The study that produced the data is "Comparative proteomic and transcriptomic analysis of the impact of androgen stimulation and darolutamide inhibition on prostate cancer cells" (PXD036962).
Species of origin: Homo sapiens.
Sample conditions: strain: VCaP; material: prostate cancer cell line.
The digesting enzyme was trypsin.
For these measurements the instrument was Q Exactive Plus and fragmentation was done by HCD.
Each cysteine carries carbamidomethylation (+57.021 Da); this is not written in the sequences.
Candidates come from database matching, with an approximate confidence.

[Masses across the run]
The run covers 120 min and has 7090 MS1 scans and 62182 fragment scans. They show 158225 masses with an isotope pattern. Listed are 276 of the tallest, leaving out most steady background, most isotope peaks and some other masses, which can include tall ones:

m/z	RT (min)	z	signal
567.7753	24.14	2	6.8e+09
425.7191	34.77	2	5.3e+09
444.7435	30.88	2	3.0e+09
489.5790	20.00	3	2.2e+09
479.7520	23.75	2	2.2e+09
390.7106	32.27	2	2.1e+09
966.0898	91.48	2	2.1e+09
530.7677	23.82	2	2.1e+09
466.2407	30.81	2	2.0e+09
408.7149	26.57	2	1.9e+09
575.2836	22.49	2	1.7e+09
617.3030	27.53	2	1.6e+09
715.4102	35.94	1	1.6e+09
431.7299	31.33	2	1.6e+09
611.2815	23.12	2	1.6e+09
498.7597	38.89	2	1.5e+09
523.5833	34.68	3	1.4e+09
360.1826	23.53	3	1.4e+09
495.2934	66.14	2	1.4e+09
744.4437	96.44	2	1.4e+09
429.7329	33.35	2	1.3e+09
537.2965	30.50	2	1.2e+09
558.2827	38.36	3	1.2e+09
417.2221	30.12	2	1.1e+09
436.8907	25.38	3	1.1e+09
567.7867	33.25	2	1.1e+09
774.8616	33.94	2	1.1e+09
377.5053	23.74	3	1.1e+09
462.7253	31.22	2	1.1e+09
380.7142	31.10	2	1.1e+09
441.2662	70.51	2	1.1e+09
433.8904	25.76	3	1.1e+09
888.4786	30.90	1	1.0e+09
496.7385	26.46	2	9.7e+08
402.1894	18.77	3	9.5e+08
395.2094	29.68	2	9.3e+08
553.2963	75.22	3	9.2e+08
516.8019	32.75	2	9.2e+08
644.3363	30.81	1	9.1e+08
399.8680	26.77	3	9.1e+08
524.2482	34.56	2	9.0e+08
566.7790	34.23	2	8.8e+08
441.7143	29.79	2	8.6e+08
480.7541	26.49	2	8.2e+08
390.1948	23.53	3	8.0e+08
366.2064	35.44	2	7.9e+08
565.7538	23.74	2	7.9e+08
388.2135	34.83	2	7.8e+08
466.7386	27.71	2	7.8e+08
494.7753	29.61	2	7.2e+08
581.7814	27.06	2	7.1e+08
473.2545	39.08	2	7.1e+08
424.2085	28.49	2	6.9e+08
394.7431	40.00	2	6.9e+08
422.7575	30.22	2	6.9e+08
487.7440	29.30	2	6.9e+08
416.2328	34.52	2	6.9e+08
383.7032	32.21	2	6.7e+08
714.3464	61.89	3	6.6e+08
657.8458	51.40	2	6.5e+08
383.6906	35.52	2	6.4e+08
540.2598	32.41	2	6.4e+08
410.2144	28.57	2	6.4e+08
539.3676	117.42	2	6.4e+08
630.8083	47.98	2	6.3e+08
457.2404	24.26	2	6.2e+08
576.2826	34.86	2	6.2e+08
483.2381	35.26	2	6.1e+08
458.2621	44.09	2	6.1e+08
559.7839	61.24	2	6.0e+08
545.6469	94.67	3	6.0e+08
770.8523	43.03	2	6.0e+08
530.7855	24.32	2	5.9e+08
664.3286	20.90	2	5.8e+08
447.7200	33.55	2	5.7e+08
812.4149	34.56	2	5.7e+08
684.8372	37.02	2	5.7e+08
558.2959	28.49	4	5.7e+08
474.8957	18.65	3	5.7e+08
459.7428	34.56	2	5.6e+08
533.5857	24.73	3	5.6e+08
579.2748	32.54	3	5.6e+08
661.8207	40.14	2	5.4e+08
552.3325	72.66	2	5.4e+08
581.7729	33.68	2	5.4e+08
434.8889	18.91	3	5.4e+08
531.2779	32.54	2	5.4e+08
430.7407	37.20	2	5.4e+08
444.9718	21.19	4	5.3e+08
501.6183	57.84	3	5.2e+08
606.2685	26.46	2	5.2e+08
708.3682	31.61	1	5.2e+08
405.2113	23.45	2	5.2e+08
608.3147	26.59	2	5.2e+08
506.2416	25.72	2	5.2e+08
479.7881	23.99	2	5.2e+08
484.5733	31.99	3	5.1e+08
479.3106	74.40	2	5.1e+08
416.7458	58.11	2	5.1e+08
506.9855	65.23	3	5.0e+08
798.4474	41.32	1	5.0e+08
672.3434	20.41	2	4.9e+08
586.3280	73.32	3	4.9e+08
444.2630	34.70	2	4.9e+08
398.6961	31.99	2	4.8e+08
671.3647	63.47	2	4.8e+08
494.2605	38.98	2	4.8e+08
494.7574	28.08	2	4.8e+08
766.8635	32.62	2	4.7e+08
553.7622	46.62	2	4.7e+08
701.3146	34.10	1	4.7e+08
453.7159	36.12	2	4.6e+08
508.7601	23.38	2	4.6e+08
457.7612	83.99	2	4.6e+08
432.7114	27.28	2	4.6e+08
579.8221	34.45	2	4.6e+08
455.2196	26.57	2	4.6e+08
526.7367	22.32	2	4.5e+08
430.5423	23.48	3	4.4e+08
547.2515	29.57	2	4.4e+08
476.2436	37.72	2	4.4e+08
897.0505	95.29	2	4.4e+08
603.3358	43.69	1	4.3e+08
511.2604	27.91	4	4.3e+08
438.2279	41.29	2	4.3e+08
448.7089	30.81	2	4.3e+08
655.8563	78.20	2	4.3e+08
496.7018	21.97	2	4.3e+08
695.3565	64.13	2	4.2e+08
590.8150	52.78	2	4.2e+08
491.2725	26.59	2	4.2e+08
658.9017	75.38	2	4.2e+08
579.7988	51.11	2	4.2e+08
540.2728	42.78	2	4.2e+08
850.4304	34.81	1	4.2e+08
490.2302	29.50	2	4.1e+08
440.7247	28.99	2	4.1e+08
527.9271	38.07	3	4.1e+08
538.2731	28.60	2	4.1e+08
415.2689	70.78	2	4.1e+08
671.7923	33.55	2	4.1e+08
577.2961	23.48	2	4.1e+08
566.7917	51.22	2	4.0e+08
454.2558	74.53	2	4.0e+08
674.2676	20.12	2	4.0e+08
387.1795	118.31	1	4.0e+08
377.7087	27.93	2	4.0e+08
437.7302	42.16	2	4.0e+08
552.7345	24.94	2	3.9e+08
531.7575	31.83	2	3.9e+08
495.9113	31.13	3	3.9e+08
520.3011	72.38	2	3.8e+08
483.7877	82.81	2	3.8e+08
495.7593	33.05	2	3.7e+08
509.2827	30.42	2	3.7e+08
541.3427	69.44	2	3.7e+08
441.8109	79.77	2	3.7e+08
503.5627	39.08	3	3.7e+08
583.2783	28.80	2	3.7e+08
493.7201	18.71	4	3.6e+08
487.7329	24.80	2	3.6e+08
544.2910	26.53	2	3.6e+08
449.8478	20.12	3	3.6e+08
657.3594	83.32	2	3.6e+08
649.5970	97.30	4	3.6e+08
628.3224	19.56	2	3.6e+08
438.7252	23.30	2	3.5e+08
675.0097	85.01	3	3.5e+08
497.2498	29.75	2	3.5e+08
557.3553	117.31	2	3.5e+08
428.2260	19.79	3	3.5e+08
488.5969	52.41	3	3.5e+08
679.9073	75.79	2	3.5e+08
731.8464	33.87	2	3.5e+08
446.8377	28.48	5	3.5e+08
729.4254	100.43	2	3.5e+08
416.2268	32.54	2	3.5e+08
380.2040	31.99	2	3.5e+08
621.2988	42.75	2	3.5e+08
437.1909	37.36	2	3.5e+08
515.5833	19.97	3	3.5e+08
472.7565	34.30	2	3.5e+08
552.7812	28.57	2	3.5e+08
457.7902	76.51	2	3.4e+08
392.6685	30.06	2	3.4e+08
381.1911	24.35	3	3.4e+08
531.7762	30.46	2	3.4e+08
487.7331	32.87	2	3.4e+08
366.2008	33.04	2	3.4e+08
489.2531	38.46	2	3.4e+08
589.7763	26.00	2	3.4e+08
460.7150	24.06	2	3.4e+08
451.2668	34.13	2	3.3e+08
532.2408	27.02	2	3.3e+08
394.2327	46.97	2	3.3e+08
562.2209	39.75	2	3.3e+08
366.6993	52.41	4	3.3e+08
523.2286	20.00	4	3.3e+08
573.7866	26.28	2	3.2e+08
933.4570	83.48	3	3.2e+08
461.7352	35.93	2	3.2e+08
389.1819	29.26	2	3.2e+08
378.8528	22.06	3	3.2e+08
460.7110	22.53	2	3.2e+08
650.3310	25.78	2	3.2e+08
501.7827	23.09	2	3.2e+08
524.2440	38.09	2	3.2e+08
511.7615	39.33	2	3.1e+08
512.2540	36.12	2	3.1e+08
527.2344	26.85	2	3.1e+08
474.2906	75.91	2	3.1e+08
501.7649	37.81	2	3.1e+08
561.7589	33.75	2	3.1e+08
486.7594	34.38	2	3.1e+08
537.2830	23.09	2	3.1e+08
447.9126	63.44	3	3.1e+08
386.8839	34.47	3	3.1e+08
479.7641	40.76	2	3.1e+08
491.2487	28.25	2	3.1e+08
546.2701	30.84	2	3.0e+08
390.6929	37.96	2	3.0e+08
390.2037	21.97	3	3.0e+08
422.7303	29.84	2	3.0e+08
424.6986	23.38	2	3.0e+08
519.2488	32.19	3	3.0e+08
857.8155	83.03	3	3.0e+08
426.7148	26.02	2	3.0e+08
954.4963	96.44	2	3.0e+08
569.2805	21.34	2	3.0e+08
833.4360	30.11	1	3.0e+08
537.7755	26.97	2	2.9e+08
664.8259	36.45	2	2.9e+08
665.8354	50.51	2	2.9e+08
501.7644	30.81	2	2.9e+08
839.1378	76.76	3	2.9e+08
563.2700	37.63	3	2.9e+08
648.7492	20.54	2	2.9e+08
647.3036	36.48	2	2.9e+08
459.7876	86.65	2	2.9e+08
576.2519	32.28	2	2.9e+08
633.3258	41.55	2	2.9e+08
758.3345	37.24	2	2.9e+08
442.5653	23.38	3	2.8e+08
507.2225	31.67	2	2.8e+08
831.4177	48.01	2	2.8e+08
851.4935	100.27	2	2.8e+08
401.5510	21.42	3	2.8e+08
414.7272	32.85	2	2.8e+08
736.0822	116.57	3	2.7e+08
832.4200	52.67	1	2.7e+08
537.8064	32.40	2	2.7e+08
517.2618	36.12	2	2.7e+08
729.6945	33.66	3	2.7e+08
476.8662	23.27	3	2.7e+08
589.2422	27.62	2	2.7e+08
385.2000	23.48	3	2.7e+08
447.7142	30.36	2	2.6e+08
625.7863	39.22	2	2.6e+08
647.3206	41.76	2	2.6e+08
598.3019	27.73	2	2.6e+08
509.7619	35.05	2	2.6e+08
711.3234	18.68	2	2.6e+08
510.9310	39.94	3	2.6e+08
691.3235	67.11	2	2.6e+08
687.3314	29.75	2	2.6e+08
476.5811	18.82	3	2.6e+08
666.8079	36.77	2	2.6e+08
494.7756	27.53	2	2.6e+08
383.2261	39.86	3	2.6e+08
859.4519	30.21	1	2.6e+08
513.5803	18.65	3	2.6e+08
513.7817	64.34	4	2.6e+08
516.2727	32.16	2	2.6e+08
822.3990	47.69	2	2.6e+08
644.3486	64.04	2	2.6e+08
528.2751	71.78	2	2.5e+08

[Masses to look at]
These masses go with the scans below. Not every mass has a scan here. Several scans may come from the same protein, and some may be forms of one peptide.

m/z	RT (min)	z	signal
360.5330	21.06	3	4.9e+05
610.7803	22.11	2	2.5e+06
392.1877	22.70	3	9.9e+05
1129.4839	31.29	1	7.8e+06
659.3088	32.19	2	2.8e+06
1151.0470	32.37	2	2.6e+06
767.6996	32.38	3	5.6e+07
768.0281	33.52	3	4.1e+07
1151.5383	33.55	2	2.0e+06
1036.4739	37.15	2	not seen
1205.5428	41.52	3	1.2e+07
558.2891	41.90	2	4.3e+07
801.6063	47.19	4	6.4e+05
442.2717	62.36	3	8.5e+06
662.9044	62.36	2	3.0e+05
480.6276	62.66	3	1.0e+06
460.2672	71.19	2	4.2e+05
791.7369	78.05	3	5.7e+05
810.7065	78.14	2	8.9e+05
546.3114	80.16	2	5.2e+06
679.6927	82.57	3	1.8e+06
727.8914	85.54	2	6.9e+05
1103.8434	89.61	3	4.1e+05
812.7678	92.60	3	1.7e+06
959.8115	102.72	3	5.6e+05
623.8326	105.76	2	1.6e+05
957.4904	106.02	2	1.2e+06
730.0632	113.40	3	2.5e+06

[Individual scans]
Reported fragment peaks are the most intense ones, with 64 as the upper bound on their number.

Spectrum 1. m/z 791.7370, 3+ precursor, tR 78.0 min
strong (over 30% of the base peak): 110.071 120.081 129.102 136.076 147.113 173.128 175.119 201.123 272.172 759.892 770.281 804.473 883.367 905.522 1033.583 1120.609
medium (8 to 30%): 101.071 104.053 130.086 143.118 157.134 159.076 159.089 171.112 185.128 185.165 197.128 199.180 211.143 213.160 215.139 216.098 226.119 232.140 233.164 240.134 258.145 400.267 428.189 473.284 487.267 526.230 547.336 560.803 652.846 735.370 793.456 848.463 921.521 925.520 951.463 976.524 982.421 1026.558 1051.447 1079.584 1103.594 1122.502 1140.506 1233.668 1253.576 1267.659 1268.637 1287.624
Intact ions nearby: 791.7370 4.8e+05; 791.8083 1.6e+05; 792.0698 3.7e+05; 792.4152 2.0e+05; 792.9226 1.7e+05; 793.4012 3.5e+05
Rank 1: NDW(+31.99)HGGAIVSALSQTGSLFKPR, likely, 80%; alternatively something else, long shot, 20%
Peak identities: 175.119 [y(1)+] | 272.172 [y(2)+] | 400.267 [y(3)+] | 547.336 [y(4)+] | 804.473 [y(7)+] | 905.522 [y(8)+] | 1033.583 [y(9)+] | 1120.609 [y(10)+] | 560.803 [y(10)++] | 770.281 [b(7)+] | 883.367 [b(8)+] | 1140.506 [b(11)+] | 1253.576 [b(12)+] | 1103.594 [y(10)-NH3+] | 793.456 [y(15)-H2O++] | 1051.447 [b(10)-H2O+] | 526.230 [b(10)-H2O++] | 1122.502 [b(11)-H2O+] | 157.134 [internal AI-CO] | 159.076 [internal SA] | 173.128 [internal LS-CO] | 185.128 [internal AI] | 185.165 [internal IV-CO] | 201.123 [internal LS] | 213.160 [internal IV] | 216.098 [internal SQ] | 240.134 [internal VSA-H2O] | 258.145 [internal VSA] | 101.071 [imm Q] | 110.071 [imm H] | 120.081 [imm F] | 159.089 [imm W]

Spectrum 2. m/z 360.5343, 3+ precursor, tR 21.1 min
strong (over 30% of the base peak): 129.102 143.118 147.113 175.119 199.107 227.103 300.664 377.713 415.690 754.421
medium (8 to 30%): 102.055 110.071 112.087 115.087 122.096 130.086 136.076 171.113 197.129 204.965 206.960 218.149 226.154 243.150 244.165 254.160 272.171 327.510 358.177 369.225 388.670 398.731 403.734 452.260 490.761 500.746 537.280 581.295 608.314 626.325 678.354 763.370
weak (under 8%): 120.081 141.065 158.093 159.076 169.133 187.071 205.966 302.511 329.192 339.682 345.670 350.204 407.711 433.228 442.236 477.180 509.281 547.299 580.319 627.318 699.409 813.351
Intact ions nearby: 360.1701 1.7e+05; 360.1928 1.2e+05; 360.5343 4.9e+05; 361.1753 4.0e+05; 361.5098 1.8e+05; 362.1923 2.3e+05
Rank 1: VPEPRPGEAK, near certain, 99%
Peak identities: 147.113 [y(1)+] | 218.149 [y(2)+] | 329.192 [y(6)++] | 754.421 [y(7)+] | 377.713 [y(7)++] | 442.236 [y(8)++] | 490.761 [y(9)++] | 327.510 [y(9)+++] | 197.129 [b(2)+] | 129.102 [y(1)-H2O+] | 130.086 [y(1)-NH3+] | 433.228 [y(8)-H2O++] | 169.133 [a(2)+] | 537.280 [internal PRPGE] | 608.314 [internal PRPGEA] | 102.055 [imm E] | 112.087 [imm R-NH3]

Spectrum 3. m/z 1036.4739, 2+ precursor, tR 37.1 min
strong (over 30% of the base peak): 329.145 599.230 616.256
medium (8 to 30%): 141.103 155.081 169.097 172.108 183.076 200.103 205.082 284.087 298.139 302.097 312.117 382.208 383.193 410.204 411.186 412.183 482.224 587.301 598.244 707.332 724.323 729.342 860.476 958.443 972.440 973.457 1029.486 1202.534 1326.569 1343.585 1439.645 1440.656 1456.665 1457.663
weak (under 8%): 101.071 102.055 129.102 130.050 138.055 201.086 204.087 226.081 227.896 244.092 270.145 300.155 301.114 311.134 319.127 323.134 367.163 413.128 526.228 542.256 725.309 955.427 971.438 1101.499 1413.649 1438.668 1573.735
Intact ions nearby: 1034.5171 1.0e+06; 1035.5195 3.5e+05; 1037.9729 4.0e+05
Rank 1: QAEVANQETKEDLPAENGE, near certain, 98%
Peak identities: 205.082 [y(2)+] | 319.127 [y(3)+] | 616.256 [y(6)+] | 729.342 [y(7)+] | 1101.499 [y(10)+] | 1202.534 [y(11)+] | 972.440 [y(18)++] | 200.103 [b(2)+] | 329.145 [b(3)+] | 971.438 [b(9)+] | 1343.585 [b(12)+] | 1456.665 [b(13)+] | 130.050 [y(1)-H2O+] | 301.114 [y(3)-H2O+] | 302.097 [y(3)-NH3+] | 598.244 [y(6)-H2O+] | 599.230 [y(6)-NH3+] | 542.256 [y(10)-H2O++] | 183.076 [b(2)-NH3+] | 311.134 [b(3)-H2O+] | 312.117 [b(3)-NH3+] | 410.204 [b(4)-H2O+] | 411.186 [b(4)-NH3+] | 482.224 [b(5)-NH3+] | 724.323 [b(7)-NH3+] | 1326.569 [b(12)-NH3+] | 1438.668 [b(13)-H2O+] | 1439.645 [b(13)-NH3+] | 101.071 [a(1)+] | 172.108 [a(2)+] | 141.103 [internal PA-CO] | 169.097 [internal PA] | 201.086 [internal AE] | 226.081 [internal EN-H2O] | 244.092 [internal EN] | 298.139 [internal PAE] | 300.155 [internal AEV] | 412.183 [internal PAEN] | 102.055 [imm E] | 1440.656 [b(13)-NH3+ isotope] | 1457.663 [b(13)+ isotope]

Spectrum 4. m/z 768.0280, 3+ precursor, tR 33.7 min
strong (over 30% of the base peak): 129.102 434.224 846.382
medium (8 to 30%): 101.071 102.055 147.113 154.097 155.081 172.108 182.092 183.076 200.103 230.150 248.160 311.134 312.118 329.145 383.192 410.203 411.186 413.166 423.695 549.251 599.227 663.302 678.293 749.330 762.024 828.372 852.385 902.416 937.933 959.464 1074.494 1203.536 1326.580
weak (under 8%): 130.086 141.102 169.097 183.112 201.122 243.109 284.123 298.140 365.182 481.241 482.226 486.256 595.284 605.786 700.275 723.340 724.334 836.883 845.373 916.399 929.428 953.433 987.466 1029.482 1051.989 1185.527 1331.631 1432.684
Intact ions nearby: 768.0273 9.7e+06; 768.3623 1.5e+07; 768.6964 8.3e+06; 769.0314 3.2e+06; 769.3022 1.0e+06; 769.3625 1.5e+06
Against scan 3, the neutral mass is about 230.13 Da heavier. Recurring here: that scan's b(2)+ and b(3)+. Moved by the same mass: that scan's y(3)+ to 549.251 (y(5)+ here), y(6)+ to 846.382 (y(8)+ here), y(7)+ to 959.464 (y(9)+ here), y(10)+ to 1331.631 (y(12)+ here), y(11)+ to 1432.684 (y(13)+ here).
Rank 1: QAEVANQETKEDLPAEN(+0.98)GETK, near certain, 99%
Peak identities: 147.113 [y(1)+] | 248.160 [y(2)+] | 434.224 [y(4)+] | 549.251 [y(5)+] | 678.293 [y(6)+] | 749.330 [y(7)+] | 846.382 [y(8)+] | 423.695 [y(8)++] | 959.464 [y(9)+] | 1074.494 [y(10)+] | 1203.536 [y(11)+] | 1331.631 [y(12)+] | 1432.684 [y(13)+] | 902.416 [y(16)++] | 937.933 [y(17)++] | 987.466 [y(18)++] | 1051.989 [y(19)++] | 200.103 [b(2)+] | 329.145 [b(3)+] | 129.102 [y(1)-H2O+] | 130.086 [y(1)-NH3+] | 230.150 [y(2)-H2O+] | 828.372 [y(8)-H2O+] | 1185.527 [y(11)-H2O+] | 836.883 [y(15)-NH3++] | 929.428 [y(17)-NH3++] | 182.092 [b(2)-H2O+] | 183.076 [b(2)-NH3+] | 311.134 [b(3)-H2O+] | 312.118 [b(3)-NH3+] | 410.203 [b(4)-H2O+] | 411.186 [b(4)-NH3+] | 481.241 [b(5)-H2O+] | 482.226 [b(5)-NH3+] | 595.284 [b(6)-H2O+] | 723.340 [b(7)-H2O+] | 852.385 [b(8)-H2O+] | 953.433 [b(9)-H2O+] | 605.786 [b(11)-H2O++] | 1326.580 [b(12)-NH3+] | 663.302 [b(12)-H2O++] | 101.071 [a(1)+] | 172.108 [a(2)+] | 762.024 [parent-H2O+++] | 141.102 [internal PA-CO] | 169.097 [internal PA] | 243.109 [internal NQ] | 298.140 [internal PAE] | 413.166 [internal PAEN(+0.98)] | 486.256 [internal KEDL] | 599.227 [internal PAEN(+0.98)GE] | 102.055 [imm E]

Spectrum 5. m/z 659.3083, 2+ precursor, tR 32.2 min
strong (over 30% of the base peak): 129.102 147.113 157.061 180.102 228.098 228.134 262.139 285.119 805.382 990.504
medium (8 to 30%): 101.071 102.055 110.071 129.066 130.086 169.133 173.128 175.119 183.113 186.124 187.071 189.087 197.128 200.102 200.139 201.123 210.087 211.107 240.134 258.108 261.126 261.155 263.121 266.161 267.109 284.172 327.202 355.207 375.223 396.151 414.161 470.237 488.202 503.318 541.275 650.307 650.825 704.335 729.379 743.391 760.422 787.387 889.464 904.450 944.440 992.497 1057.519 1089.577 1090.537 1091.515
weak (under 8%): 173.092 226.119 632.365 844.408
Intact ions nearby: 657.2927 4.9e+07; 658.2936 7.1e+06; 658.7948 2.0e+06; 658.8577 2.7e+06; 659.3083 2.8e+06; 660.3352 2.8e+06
Rank 1: (+27.99)-QAGEVTYADAHK, very likely, 90%
Peak identities: 147.113 [y(1)+] | 284.172 [y(2)+] | 355.207 [y(3)+] | 470.237 [y(4)+] | 541.275 [y(5)+] | 704.335 [y(6)+] | 805.382 [y(7)+] | 904.450 [y(8)+] | 157.061 [b(1)+] | 228.098 [b(2)+] | 285.119 [b(3)+] | 414.161 [b(4)+] | 129.102 [y(1)-H2O+] | 130.086 [y(1)-NH3+] | 266.161 [y(2)-H2O+] | 210.087 [b(2)-H2O+] | 267.109 [b(3)-H2O+] | 396.151 [b(4)-H2O+] | 129.066 [a(1)+] | 200.102 [a(2)+] | 650.307 [parent-H2O++] | 173.128 [internal VT-CO] | 183.113 [internal VT-H2O] | 187.071 [internal GE] | 201.123 [internal VT] | 258.108 [internal AGE] | 101.071 [imm Q] | 102.055 [imm E] | 110.071 [imm H]

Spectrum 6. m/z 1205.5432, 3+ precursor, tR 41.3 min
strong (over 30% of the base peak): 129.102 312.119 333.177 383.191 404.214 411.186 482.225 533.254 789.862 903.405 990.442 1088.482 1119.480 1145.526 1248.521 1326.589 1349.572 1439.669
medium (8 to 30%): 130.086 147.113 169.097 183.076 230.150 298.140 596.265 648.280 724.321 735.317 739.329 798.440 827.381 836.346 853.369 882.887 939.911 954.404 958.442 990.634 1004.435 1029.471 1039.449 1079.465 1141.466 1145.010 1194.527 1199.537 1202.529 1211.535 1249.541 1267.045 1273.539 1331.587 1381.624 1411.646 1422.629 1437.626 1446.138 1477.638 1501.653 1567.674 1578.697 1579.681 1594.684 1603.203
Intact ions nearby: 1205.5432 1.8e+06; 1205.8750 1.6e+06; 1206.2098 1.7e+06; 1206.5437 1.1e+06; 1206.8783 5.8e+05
Rank 1: (-17.03)-QAEVANQETKEDLPAENGETKTEESPASDEAGEK, near certain, 99%
Peak identities: 147.113 [y(1)+] | 333.177 [y(3)+] | 404.214 [y(4)+] | 533.254 [y(5)+] | 648.280 [y(6)+] | 735.317 [y(7)+] | 903.405 [y(9)+] | 990.442 [y(10)+] | 1119.480 [y(11)+] | 1248.521 [y(12)+] | 1349.572 [y(13)+] | 1477.638 [y(14)+] | 739.329 [y(14)++] | 1578.697 [y(15)+] | 789.862 [y(15)++] | 882.887 [y(17)++] | 939.911 [y(18)++] | 1004.435 [y(19)++] | 1088.482 [y(21)++] | 1145.010 [y(22)++] | 1202.529 [y(23)++] | 1267.045 [y(24)++] | 1381.624 [y(26)++] | 1446.138 [y(27)++] | 183.076 [b(2)+] | 312.119 [b(3)+] | 411.186 [b(4)+] | 482.225 [b(5)+] | 596.265 [b(6)+] | 724.321 [b(7)+] | 853.369 [b(8)+] | 954.404 [b(9)+] | 1211.535 [b(11)+] | 1326.589 [b(12)+] | 1439.669 [b(13)+] | 129.102 [y(1)-H2O+] | 130.086 [y(1)-NH3+] | 1079.465 [y(21)-H2O++] | 1437.626 [y(27)-NH3++] | 1501.653 [y(28)-NH3++] | 836.346 [b(8)-NH3+] | 1194.527 [b(11)-NH3+] | 1422.629 [b(13)-NH3+] | 383.191 [a(4)+] | 1199.537 [parent-H2O+++] | 169.097 [internal PA] | 230.150 [internal TK] | 298.140 [internal PAE]

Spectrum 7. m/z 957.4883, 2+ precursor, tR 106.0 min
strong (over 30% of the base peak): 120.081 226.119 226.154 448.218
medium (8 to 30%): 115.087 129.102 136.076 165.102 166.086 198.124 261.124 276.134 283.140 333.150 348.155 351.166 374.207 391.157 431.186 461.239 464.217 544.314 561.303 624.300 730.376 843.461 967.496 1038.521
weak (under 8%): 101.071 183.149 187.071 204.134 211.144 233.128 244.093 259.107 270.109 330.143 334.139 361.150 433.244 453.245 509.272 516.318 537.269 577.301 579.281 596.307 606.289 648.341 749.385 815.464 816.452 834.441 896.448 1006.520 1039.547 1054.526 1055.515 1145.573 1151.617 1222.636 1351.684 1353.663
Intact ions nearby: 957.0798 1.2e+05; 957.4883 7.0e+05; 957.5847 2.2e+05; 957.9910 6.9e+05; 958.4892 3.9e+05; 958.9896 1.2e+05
Rank 1: FASAAKEGATKFGSQASQK, toss-up, 60%; alternatively PDGIVEERRTVVDSEGR, long shot, 15%; alternatively something else, long shot, 25%
More than one peptide fits the precursor and some of the fragments.
Peak identities under the best match: 433.244 [y(4)+] | 561.303 [y(5)+] | 648.341 [y(6)+] | 448.218 [b(5)+] | 1353.663 [b(14)+] | 129.102 [y(1)-H2O+] | 596.307 [b(12)-H2O++] | 101.071 [imm Q] | 120.081 [imm F]

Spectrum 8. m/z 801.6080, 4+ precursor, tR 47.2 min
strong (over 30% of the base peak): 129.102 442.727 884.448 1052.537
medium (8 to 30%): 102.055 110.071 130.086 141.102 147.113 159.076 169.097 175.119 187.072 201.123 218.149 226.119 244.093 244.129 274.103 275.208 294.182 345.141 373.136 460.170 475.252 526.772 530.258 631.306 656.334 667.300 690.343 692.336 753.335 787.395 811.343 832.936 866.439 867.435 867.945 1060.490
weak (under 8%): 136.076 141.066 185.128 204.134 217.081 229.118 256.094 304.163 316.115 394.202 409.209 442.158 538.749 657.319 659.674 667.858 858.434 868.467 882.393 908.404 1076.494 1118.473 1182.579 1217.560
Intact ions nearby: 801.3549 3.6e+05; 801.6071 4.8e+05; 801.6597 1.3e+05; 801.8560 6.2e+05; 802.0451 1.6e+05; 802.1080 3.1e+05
Rank 1: not identified

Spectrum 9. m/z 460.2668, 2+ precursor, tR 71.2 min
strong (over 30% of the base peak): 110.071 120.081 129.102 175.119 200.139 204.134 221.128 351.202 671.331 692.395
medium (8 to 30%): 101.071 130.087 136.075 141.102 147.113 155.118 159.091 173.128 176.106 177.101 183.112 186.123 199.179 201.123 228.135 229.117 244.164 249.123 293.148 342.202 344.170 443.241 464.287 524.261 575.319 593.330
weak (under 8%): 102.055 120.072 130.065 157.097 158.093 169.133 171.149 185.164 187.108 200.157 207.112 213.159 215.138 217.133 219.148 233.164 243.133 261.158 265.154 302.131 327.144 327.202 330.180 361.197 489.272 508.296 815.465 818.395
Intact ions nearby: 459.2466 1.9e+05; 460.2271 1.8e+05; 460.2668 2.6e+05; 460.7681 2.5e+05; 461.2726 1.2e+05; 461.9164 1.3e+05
Rank 1: NLVELFGK, near certain, 99%
Peak identities: 147.113 [y(1)+] | 204.134 [y(2)+] | 351.202 [y(3)+] | 464.287 [y(4)+] | 593.330 [y(5)+] | 692.395 [y(6)+] | 228.135 [b(2)+] | 327.202 [b(3)+] | 129.102 [y(1)-H2O+] | 130.087 [y(1)-NH3+] | 186.123 [y(2)-H2O+] | 187.108 [y(2)-NH3+] | 575.319 [y(5)-H2O+] | 200.139 [a(2)+] | 185.164 [internal LV-CO] | 201.123 [internal VE-CO] | 213.159 [internal LV] | 215.138 [internal EL-CO] | 229.117 [internal VE] | 233.164 [internal LF-CO] | 243.133 [internal EL] | 261.158 [internal LF] | 342.202 [internal LVE] | 489.272 [internal VELF] | 102.055 [imm E] | 120.081 [imm F]

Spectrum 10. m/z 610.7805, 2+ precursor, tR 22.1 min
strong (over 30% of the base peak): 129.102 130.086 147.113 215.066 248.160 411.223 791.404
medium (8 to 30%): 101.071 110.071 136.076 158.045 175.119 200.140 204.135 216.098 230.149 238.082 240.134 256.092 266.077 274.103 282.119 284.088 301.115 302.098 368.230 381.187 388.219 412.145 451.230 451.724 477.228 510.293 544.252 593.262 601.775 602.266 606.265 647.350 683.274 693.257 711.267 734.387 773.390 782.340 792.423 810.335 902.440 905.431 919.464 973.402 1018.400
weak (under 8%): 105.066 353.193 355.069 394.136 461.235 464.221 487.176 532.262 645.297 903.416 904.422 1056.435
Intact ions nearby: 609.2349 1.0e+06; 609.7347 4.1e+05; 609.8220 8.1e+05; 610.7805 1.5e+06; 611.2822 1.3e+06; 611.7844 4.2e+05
Rank 1: (+27.99)-EGSQGSHVYTK, very likely, 90%
Peak identities: 147.113 [y(1)+] | 248.160 [y(2)+] | 411.223 [y(3)+] | 510.293 [y(4)+] | 647.350 [y(5)+] | 734.387 [y(6)+] | 791.404 [y(7)+] | 919.464 [y(8)+] | 532.262 [y(10)++] | 158.045 [b(1)+] | 215.066 [b(2)+] | 302.098 [b(3)+] | 487.176 [b(5)+] | 711.267 [b(7)+] | 810.335 [b(8)+] | 973.402 [b(9)+] | 129.102 [y(1)-H2O+] | 130.086 [y(1)-NH3+] | 230.149 [y(2)-H2O+] | 773.390 [y(7)-H2O+] | 902.440 [y(8)-NH3+] | 451.230 [y(8)-H2O++] | 451.724 [y(8)-NH3++] | 284.088 [b(3)-H2O+] | 412.145 [b(4)-H2O+] | 693.257 [b(7)-H2O+] | 1056.435 [b(10)-H2O+] | 274.103 [a(3)+] | 683.274 [a(7)+] | 782.340 [a(8)+] | 601.775 [parent-H2O++] | 602.266 [parent-NH3++] | 216.098 [internal SQ] | 282.119 [internal GSH] | 381.187 [internal GSHV] | 101.071 [imm Q] | 110.071 [imm H] | 136.076 [imm Y]

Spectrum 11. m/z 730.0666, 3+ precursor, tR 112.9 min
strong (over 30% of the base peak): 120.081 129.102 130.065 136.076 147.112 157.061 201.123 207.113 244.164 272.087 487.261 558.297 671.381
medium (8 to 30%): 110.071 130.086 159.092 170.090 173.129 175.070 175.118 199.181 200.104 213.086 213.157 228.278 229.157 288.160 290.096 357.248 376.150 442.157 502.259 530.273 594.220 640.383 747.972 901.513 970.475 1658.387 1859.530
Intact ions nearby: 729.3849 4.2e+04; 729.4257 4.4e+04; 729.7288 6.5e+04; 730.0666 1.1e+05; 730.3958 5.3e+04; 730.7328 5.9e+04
Rank 1: not identified

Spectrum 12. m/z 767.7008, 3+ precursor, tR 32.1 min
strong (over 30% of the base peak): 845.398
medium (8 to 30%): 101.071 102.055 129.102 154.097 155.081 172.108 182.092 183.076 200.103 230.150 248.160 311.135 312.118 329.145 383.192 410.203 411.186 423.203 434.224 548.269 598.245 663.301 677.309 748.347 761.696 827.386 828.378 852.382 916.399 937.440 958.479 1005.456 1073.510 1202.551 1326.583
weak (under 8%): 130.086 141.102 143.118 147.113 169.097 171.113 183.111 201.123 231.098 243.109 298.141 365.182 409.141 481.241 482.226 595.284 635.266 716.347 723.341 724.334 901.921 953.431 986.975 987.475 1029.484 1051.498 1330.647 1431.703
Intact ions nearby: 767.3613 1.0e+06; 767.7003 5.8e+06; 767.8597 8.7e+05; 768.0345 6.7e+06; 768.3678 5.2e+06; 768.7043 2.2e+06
Against scan 4, this peptide measures about 0.98 Da lighter. Recurring here: that scan's b(2)+, b(3)+, y(1)+, y(2)+ and y(4)+. Moved by the same mass, divided by the ion's charge: scan 4's y(5)+ to 548.269, y(6)+ to 677.309, y(7)+ to 748.347, y(8)+ to 845.398, y(8)++ to 423.203.
Rank 1: QAEVANQETKEDLPAENGETK, near certain, 99%
Peak identities: 147.113 [y(1)+] | 248.160 [y(2)+] | 434.224 [y(4)+] | 548.269 [y(5)+] | 677.309 [y(6)+] | 748.347 [y(7)+] | 845.398 [y(8)+] | 423.203 [y(8)++] | 958.479 [y(9)+] | 1073.510 [y(10)+] | 1202.551 [y(11)+] | 1330.647 [y(12)+] | 1431.703 [y(13)+] | 716.347 [y(13)++] | 901.921 [y(16)++] | 937.440 [y(17)++] | 986.975 [y(18)++] | 1051.498 [y(19)++] | 200.103 [b(2)+] | 329.145 [b(3)+] | 129.102 [y(1)-H2O+] | 130.086 [y(1)-NH3+] | 230.150 [y(2)-H2O+] | 827.386 [y(8)-H2O+] | 828.378 [y(8)-NH3+] | 182.092 [b(2)-H2O+] | 183.076 [b(2)-NH3+] | 311.135 [b(3)-H2O+] | 312.118 [b(3)-NH3+] | 410.203 [b(4)-H2O+] | 411.186 [b(4)-NH3+] | 481.241 [b(5)-H2O+] | 482.226 [b(5)-NH3+] | 595.284 [b(6)-H2O+] | 723.341 [b(7)-H2O+] | 852.382 [b(8)-H2O+] | 953.431 [b(9)-H2O+] | 1326.583 [b(12)-NH3+] | 663.301 [b(12)-H2O++] | 101.071 [a(1)+] | 172.108 [a(2)+] | 761.696 [parent-H2O+++] | 141.102 [internal PA-CO] | 143.118 [internal VA-CO] | 169.097 [internal PA] | 171.113 [internal VA] | 231.098 [internal ET] | 243.109 [internal NQ] | 298.141 [internal PAE] | 598.245 [internal PAENGE] | 102.055 [imm E] | 987.475 [y(18)++ isotope]

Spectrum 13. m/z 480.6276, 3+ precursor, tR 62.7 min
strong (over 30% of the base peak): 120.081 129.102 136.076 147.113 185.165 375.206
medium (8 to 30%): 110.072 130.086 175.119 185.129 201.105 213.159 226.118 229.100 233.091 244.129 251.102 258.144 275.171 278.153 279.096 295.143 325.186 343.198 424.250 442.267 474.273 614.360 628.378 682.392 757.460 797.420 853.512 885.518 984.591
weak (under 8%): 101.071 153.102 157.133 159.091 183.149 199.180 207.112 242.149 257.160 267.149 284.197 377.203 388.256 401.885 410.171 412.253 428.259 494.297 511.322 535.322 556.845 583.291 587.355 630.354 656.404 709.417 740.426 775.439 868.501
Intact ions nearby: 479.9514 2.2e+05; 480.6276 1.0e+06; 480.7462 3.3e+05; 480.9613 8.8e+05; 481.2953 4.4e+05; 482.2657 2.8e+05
Rank 1: IVDKVQGLLVPMK, near certain, 99%
Peak identities: 147.113 [y(1)+] | 278.153 [y(2)+] | 375.206 [y(3)+] | 474.273 [y(4)+] | 587.355 [y(5)+] | 757.460 [y(7)+] | 885.518 [y(8)+] | 984.591 [y(9)+] | 556.845 [y(10)++] | 614.360 [y(11)++] | 213.159 [b(2)+] | 740.426 [b(7)+] | 853.512 [b(8)+] | 129.102 [y(1)-H2O+] | 130.086 [y(1)-NH3+] | 868.501 [y(8)-NH3+] | 185.165 [a(2)+] | 284.197 [internal GLL] | 343.198 [internal VDK] | 412.253 [internal QGLL] | 442.267 [internal VDKV] | 101.071 [imm Q]

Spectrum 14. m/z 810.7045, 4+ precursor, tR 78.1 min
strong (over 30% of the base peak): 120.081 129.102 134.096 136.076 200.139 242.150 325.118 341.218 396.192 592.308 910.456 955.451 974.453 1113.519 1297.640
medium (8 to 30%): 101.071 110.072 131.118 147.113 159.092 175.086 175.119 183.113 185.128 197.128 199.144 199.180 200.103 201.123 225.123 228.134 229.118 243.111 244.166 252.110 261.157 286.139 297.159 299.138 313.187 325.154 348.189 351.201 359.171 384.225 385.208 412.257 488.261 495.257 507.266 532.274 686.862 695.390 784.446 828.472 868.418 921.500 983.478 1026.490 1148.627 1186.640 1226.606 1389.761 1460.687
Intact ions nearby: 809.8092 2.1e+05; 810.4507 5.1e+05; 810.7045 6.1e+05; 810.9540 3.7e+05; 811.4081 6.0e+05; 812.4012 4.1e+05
Rank 1: IQAQLALKPGLIGNANM(+15.99)VGLANLHAMGIAPPK at M+2, toss-up, 60%; alternatively IQAQLALKPGLIGNAN(+0.98)M(+15.99)VGLANLHAMGIAPPK at M+1, long shot, 10%; alternatively IQAQLALKPGLIGN(+0.98)ANM(+15.99)VGLANLHAMGIAPPK at M+1, long shot, 10%; alternatively IQAQ(+0.98)LALKPGLIGNANM(+15.99)VGLANLHAMGIAPPK at M+1, long shot, 5%
Either deamidation, or the instrument picked a heavier isotope.
Peak identities under the best match: 147.113 [y(1)+] | 244.166 [y(2)+] | 341.218 [y(3)+] | 412.257 [y(4)+] | 784.446 [y(8)+] | 921.500 [y(9)+] | 1148.627 [y(11)+] | 1389.761 [y(14)+] | 695.390 [y(14)++] | 1186.640 [y(24)++] | 242.150 [b(2)+] | 313.187 [b(3)+] | 129.102 [y(1)-H2O+] | 225.123 [b(2)-NH3+] | 243.111 [internal GNA] | 384.225 [internal AQLA] | 101.071 [imm Q] | 110.072 [imm H]

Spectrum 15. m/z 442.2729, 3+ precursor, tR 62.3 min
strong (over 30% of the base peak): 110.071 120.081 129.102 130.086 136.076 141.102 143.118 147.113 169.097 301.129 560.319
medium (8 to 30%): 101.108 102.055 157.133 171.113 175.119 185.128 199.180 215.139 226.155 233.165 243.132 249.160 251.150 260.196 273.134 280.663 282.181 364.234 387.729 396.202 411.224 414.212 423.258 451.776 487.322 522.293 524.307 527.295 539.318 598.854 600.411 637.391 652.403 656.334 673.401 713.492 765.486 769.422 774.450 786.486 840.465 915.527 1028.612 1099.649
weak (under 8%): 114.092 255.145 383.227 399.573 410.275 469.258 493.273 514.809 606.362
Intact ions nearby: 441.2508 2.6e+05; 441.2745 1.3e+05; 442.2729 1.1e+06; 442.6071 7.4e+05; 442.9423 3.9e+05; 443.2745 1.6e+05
Rank 1: KPALELLHYLK, near certain, 99%
Peak identities: 147.113 [y(1)+] | 260.196 [y(2)+] | 423.258 [y(3)+] | 560.319 [y(4)+] | 280.663 [y(4)++] | 673.401 [y(5)+] | 786.486 [y(6)+] | 915.527 [y(7)+] | 1028.612 [y(8)+] | 514.809 [y(8)++] | 1099.649 [y(9)+] | 598.854 [y(10)++] | 399.573 [y(10)+++] | 226.155 [b(2)+] | 410.275 [b(4)+] | 539.318 [b(5)+] | 652.403 [b(6)+] | 765.486 [b(7)+] | 451.776 [b(8)++] | 129.102 [y(1)-H2O+] | 130.086 [y(1)-NH3+] | 522.293 [b(5)-NH3+] | 524.307 [b(9)-H2O++] | 101.108 [a(1)+] | 141.102 [internal PA-CO] | 157.133 [internal AL-CO] | 169.097 [internal PA] | 185.128 [internal AL] | 215.139 [internal LE-CO] | 243.132 [internal LE] | 251.150 [internal LH] | 273.134 [internal HY-CO] | 282.181 [internal PAL] | 301.129 [internal HY] | 364.234 [internal LLH] | 411.224 [internal PALE] | 414.212 [internal LHY] | 493.273 [internal ELLH] | 527.295 [internal LLHY] | 637.391 [internal PALELL] | 102.055 [imm E] | 110.071 [imm H] | 136.076 [imm Y]

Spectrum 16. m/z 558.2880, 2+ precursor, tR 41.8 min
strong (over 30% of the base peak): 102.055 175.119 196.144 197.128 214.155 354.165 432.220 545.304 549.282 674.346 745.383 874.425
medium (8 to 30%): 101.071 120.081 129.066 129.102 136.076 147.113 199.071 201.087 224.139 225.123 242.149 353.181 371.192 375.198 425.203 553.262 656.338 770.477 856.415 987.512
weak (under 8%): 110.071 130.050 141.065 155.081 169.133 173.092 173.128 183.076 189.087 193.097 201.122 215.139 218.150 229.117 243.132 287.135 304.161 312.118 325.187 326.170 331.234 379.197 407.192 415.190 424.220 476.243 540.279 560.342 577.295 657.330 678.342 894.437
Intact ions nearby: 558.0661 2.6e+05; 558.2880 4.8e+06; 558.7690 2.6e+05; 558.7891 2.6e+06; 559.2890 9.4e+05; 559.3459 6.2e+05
Rank 1: QLEAELGAER, near certain, 99%
Peak identities: 175.119 [y(1)+] | 304.161 [y(2)+] | 375.198 [y(3)+] | 432.220 [y(4)+] | 545.304 [y(5)+] | 674.346 [y(6)+] | 745.383 [y(7)+] | 874.425 [y(8)+] | 987.512 [y(9)+] | 242.149 [b(2)+] | 371.192 [b(3)+] | 287.135 [y(2)-NH3+] | 415.190 [y(4)-NH3+] | 656.338 [y(6)-H2O+] | 856.415 [y(8)-H2O+] | 224.139 [b(2)-H2O+] | 225.123 [b(2)-NH3+] | 353.181 [b(3)-H2O+] | 354.165 [b(3)-NH3+] | 424.220 [b(4)-H2O+] | 425.203 [b(4)-NH3+] | 553.262 [b(5)-H2O+] | 101.071 [a(1)+] | 214.155 [a(2)+] | 549.282 [parent-H2O++] | 129.066 [internal GA] | 173.092 [internal EA-CO] | 183.076 [internal EA-H2O] | 201.087 [internal EA] | 215.139 [internal LE-CO] | 243.132 [internal LE] | 102.055 [imm E]

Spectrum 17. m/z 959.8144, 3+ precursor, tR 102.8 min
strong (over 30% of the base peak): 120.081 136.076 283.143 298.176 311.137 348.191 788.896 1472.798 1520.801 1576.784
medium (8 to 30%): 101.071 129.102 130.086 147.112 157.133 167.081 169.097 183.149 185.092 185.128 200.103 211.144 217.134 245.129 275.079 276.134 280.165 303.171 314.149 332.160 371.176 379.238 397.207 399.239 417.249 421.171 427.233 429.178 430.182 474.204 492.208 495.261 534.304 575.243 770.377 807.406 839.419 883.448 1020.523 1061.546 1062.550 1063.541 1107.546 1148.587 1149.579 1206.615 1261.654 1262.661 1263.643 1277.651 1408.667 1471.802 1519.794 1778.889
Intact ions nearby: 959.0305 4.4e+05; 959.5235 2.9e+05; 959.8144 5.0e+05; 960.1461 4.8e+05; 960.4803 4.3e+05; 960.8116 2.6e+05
Rank 1: ALYFYEQAITTPAMAVSHIMLESYK, near certain, 99%
Peak identities: 147.112 [y(1)+] | 397.207 [y(3)+] | 770.377 [y(6)+] | 883.448 [y(7)+] | 1020.523 [y(8)+] | 1107.546 [y(9)+] | 1206.615 [y(10)+] | 1277.651 [y(11)+] | 1576.784 [y(14)+] | 788.896 [y(14)++] | 839.419 [y(15)++] | 1778.889 [y(16)+] | 185.128 [b(2)+] | 348.191 [b(3)+] | 495.261 [b(4)+] | 129.102 [y(1)-H2O+] | 130.086 [y(1)-NH3+] | 157.133 [a(2)+] | 371.176 [internal PAMA] | 421.171 [internal YEQ] | 474.204 [internal YFY] | 492.208 [internal YEQA] | 101.071 [imm Q] | 120.081 [imm F] | 136.076 [imm Y]

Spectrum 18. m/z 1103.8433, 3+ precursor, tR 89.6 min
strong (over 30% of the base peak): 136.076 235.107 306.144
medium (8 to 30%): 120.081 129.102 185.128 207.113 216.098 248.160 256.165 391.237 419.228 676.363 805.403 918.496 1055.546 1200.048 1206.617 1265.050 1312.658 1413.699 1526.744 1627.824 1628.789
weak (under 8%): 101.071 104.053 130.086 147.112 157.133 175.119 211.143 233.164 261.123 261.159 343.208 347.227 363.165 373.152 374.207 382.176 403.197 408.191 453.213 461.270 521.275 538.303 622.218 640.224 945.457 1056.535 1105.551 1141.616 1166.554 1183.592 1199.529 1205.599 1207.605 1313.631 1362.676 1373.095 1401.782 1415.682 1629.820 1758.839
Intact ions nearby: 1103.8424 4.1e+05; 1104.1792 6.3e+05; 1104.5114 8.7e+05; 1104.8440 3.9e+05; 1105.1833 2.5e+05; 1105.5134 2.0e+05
Rank 1: YAALFSQMSYEEMMTLTEQHLESQNVTK, near certain, 99%
Peak identities: 147.112 [y(1)+] | 248.160 [y(2)+] | 347.227 [y(3)+] | 461.270 [y(4)+] | 676.363 [y(6)+] | 805.403 [y(7)+] | 918.496 [y(8)+] | 1055.546 [y(9)+] | 1183.592 [y(10)+] | 1312.658 [y(11)+] | 1413.699 [y(12)+] | 1627.824 [y(14)+] | 1758.839 [y(15)+] | 945.457 [y(16)++] | 1199.529 [y(20)++] | 1265.050 [y(21)++] | 235.107 [b(2)+] | 306.144 [b(3)+] | 419.228 [b(4)+] | 129.102 [y(1)-H2O+] | 130.086 [y(1)-NH3+] | 207.113 [a(2)+] | 157.133 [internal AL-CO] | 185.128 [internal AL] | 216.098 [internal SQ] | 233.164 [internal LF-CO] | 256.165 [internal AAL] | 261.159 [internal LF] | 363.165 [internal FSQ] | 101.071 [imm Q] | 104.053 [imm M] | 120.081 [imm F] | 136.076 [imm Y]

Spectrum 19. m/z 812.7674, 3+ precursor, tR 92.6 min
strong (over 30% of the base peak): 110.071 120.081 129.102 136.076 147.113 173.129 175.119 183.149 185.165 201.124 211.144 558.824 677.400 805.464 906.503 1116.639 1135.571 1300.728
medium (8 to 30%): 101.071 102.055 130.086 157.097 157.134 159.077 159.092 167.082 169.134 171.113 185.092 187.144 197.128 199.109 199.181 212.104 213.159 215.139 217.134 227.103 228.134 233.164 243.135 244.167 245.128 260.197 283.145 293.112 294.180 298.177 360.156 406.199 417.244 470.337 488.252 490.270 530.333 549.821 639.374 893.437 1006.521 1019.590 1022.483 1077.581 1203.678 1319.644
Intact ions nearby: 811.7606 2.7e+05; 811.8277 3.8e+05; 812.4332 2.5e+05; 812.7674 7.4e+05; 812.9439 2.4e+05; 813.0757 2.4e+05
Rank 1: not identified

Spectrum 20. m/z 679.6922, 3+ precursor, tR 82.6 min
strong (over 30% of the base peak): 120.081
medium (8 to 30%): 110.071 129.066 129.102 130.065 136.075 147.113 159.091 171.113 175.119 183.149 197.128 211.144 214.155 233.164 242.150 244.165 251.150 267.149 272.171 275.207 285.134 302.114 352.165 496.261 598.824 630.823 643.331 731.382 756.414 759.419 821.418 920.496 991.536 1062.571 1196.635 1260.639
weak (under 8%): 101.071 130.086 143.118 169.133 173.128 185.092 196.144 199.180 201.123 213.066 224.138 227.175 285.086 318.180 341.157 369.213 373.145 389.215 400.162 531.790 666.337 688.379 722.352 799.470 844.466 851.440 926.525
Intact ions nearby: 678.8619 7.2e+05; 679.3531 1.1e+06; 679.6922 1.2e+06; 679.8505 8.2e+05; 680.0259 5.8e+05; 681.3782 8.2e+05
Rank 1: QIFFGLAPGWVVNM(+15.99)ADKK, near certain, 99%
Peak identities: 147.113 [y(1)+] | 275.207 [y(2)+] | 722.352 [y(6)+] | 821.418 [y(7)+] | 920.496 [y(8)+] | 1260.639 [y(11)+] | 630.823 [y(11)++] | 666.337 [y(12)++] | 242.150 [b(2)+] | 389.215 [b(3)+] | 129.102 [y(1)-H2O+] | 130.086 [y(1)-NH3+] | 1196.635 [y(11)-CH4SO+] | 598.824 [y(11)-CH4SO++] | 224.138 [b(2)-H2O+] | 688.379 [b(6)-H2O+] | 759.419 [b(7)-H2O+] | 101.071 [a(1)+] | 214.155 [a(2)+] | 318.180 [internal FGL] | 352.165 [internal FFG] | 120.081 [imm F] | 159.091 [imm W]

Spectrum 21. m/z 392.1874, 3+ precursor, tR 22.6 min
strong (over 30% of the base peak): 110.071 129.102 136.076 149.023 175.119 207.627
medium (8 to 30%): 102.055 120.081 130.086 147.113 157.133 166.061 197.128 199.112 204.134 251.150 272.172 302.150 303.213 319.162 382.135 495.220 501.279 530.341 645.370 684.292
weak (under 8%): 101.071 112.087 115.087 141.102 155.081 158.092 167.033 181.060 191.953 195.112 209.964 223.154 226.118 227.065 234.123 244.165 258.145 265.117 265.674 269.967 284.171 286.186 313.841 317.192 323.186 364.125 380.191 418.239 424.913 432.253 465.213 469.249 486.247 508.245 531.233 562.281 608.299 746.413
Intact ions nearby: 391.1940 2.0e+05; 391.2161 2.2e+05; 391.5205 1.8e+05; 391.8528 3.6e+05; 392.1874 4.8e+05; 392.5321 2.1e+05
Rank 1: no reliable match

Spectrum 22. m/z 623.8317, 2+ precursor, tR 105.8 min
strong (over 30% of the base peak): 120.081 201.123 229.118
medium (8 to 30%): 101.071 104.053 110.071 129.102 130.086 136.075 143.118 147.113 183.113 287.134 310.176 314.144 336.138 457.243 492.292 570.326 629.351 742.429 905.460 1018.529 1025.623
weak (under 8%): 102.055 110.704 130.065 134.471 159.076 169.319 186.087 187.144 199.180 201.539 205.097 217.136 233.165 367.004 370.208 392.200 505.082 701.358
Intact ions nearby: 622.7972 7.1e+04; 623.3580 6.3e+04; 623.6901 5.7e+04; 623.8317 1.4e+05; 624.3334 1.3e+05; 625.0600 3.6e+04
Rank 1: DLLGFMLFYK, near certain, 99%
Peak identities: 147.113 [y(1)+] | 310.176 [y(2)+] | 457.243 [y(3)+] | 570.326 [y(4)+] | 701.358 [y(5)+] | 905.460 [y(7)+] | 1018.529 [y(8)+] | 229.118 [b(2)+] | 129.102 [y(1)-H2O+] | 130.086 [y(1)-NH3+] | 201.123 [a(2)+] | 205.097 [internal GF] | 336.138 [internal GFM] | 392.200 [internal FML] | 104.053 [imm M] | 120.081 [imm F] | 136.075 [imm Y]

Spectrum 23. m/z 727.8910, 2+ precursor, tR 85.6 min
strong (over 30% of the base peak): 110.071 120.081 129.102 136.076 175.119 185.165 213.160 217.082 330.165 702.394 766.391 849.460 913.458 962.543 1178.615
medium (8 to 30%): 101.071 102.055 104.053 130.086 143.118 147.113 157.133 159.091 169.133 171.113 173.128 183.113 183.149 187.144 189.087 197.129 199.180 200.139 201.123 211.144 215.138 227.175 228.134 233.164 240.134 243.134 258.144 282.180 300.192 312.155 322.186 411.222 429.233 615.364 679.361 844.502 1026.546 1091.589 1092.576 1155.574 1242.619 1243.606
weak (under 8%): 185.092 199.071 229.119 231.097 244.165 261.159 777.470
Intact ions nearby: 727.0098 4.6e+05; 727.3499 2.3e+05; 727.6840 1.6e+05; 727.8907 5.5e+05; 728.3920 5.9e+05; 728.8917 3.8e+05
Rank 1: VLSEIFSPM(+15.99)LFR, near certain, 99%
Peak identities: 175.119 [y(1)+] | 322.186 [y(2)+] | 679.361 [y(5)+] | 766.391 [y(6)+] | 913.458 [y(7)+] | 1026.546 [y(8)+] | 1155.574 [y(9)+] | 1242.619 [y(10)+] | 213.160 [b(2)+] | 300.192 [b(3)+] | 429.233 [b(4)+] | 615.364 [y(5)-CH4SO+] | 702.394 [y(6)-CH4SO+] | 849.460 [y(7)-CH4SO+] | 962.543 [y(8)-CH4SO+] | 1091.589 [y(9)-CH4SO+] | 1178.615 [y(10)-CH4SO+] | 282.180 [b(3)-H2O+] | 411.222 [b(4)-H2O+] | 185.165 [a(2)+] | 312.155 [internal LSE-H2O] | 330.165 [internal LSE] | 102.055 [imm E] | 104.053 [imm M] | 120.081 [imm F]

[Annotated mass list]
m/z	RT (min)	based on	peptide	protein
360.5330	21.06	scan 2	VPEPRPGEAK	NKX3-1
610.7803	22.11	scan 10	(+27.99)-EGSQGSHVYTK	A2M of Bos taurus, a contaminant
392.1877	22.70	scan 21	unknown	-
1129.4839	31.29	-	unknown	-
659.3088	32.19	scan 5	(+27.99)-QAGEVTYADAHK	SRSF6 (or a close relative)
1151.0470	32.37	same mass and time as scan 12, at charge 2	QAEVANQETKEDLPAENGETK	HMGN1
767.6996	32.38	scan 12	QAEVANQETKEDLPAENGETK	HMGN1
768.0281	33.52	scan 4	QAEVANQETKEDLPAEN(+0.98)GETK	HMGN1
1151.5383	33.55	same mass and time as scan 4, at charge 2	QAEVANQETKEDLPAEN(+0.98)GETK	HMGN1
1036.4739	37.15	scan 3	QAEVANQETKEDLPAENGE	HMGN1
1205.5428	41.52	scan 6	(-17.03)-QAEVANQETKEDLPAENGETKTEESPASDEAGEK	HMGN1
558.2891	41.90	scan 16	QLEAELGAER	SPR
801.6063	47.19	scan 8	unknown	-
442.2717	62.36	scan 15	KPALELLHYLK	DAP3
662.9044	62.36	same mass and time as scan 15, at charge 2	KPALELLHYLK	DAP3
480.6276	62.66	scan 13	IVDKVQGLLVPMK	NUP214
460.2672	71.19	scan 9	NLVELFGK	ITM2A
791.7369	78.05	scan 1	NDW(+31.99)HGGAIVSALSQTGSLFKPR (uncertain)	DAP3, if the peptide is right
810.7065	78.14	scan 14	IQAQLALKPGLIGNANM(+15.99)VGLANLHAMGIAPPK at M+2 (uncertain)	PRPF3
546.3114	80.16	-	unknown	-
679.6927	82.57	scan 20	QIFFGLAPGWVVNM(+15.99)ADKK	MRPL15
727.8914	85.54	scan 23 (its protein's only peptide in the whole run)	VLSEIFSPM(+15.99)LFR	PIK3R1 (rests on one peptide)
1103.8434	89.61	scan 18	YAALFSQMSYEEMMTLTEQHLESQNVTK	SAMD4B
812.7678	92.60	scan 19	unknown	-
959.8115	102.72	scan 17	ALYFYEQAITTPAMAVSHIMLESYK	COPS3
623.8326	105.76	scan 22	DLLGFMLFYK	INSR
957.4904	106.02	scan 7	FASAAKEGATKFGSQASQK (uncertain)	ARFGAP1, if the peptide is right
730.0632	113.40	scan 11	unknown	-

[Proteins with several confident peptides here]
- Scans 3, 4, 6 and 12: 3 peptides of Non-histone chromosomal protein HMG-14 (HMGN1, P05114). These scans cover residues 62-95 of its 100 residues.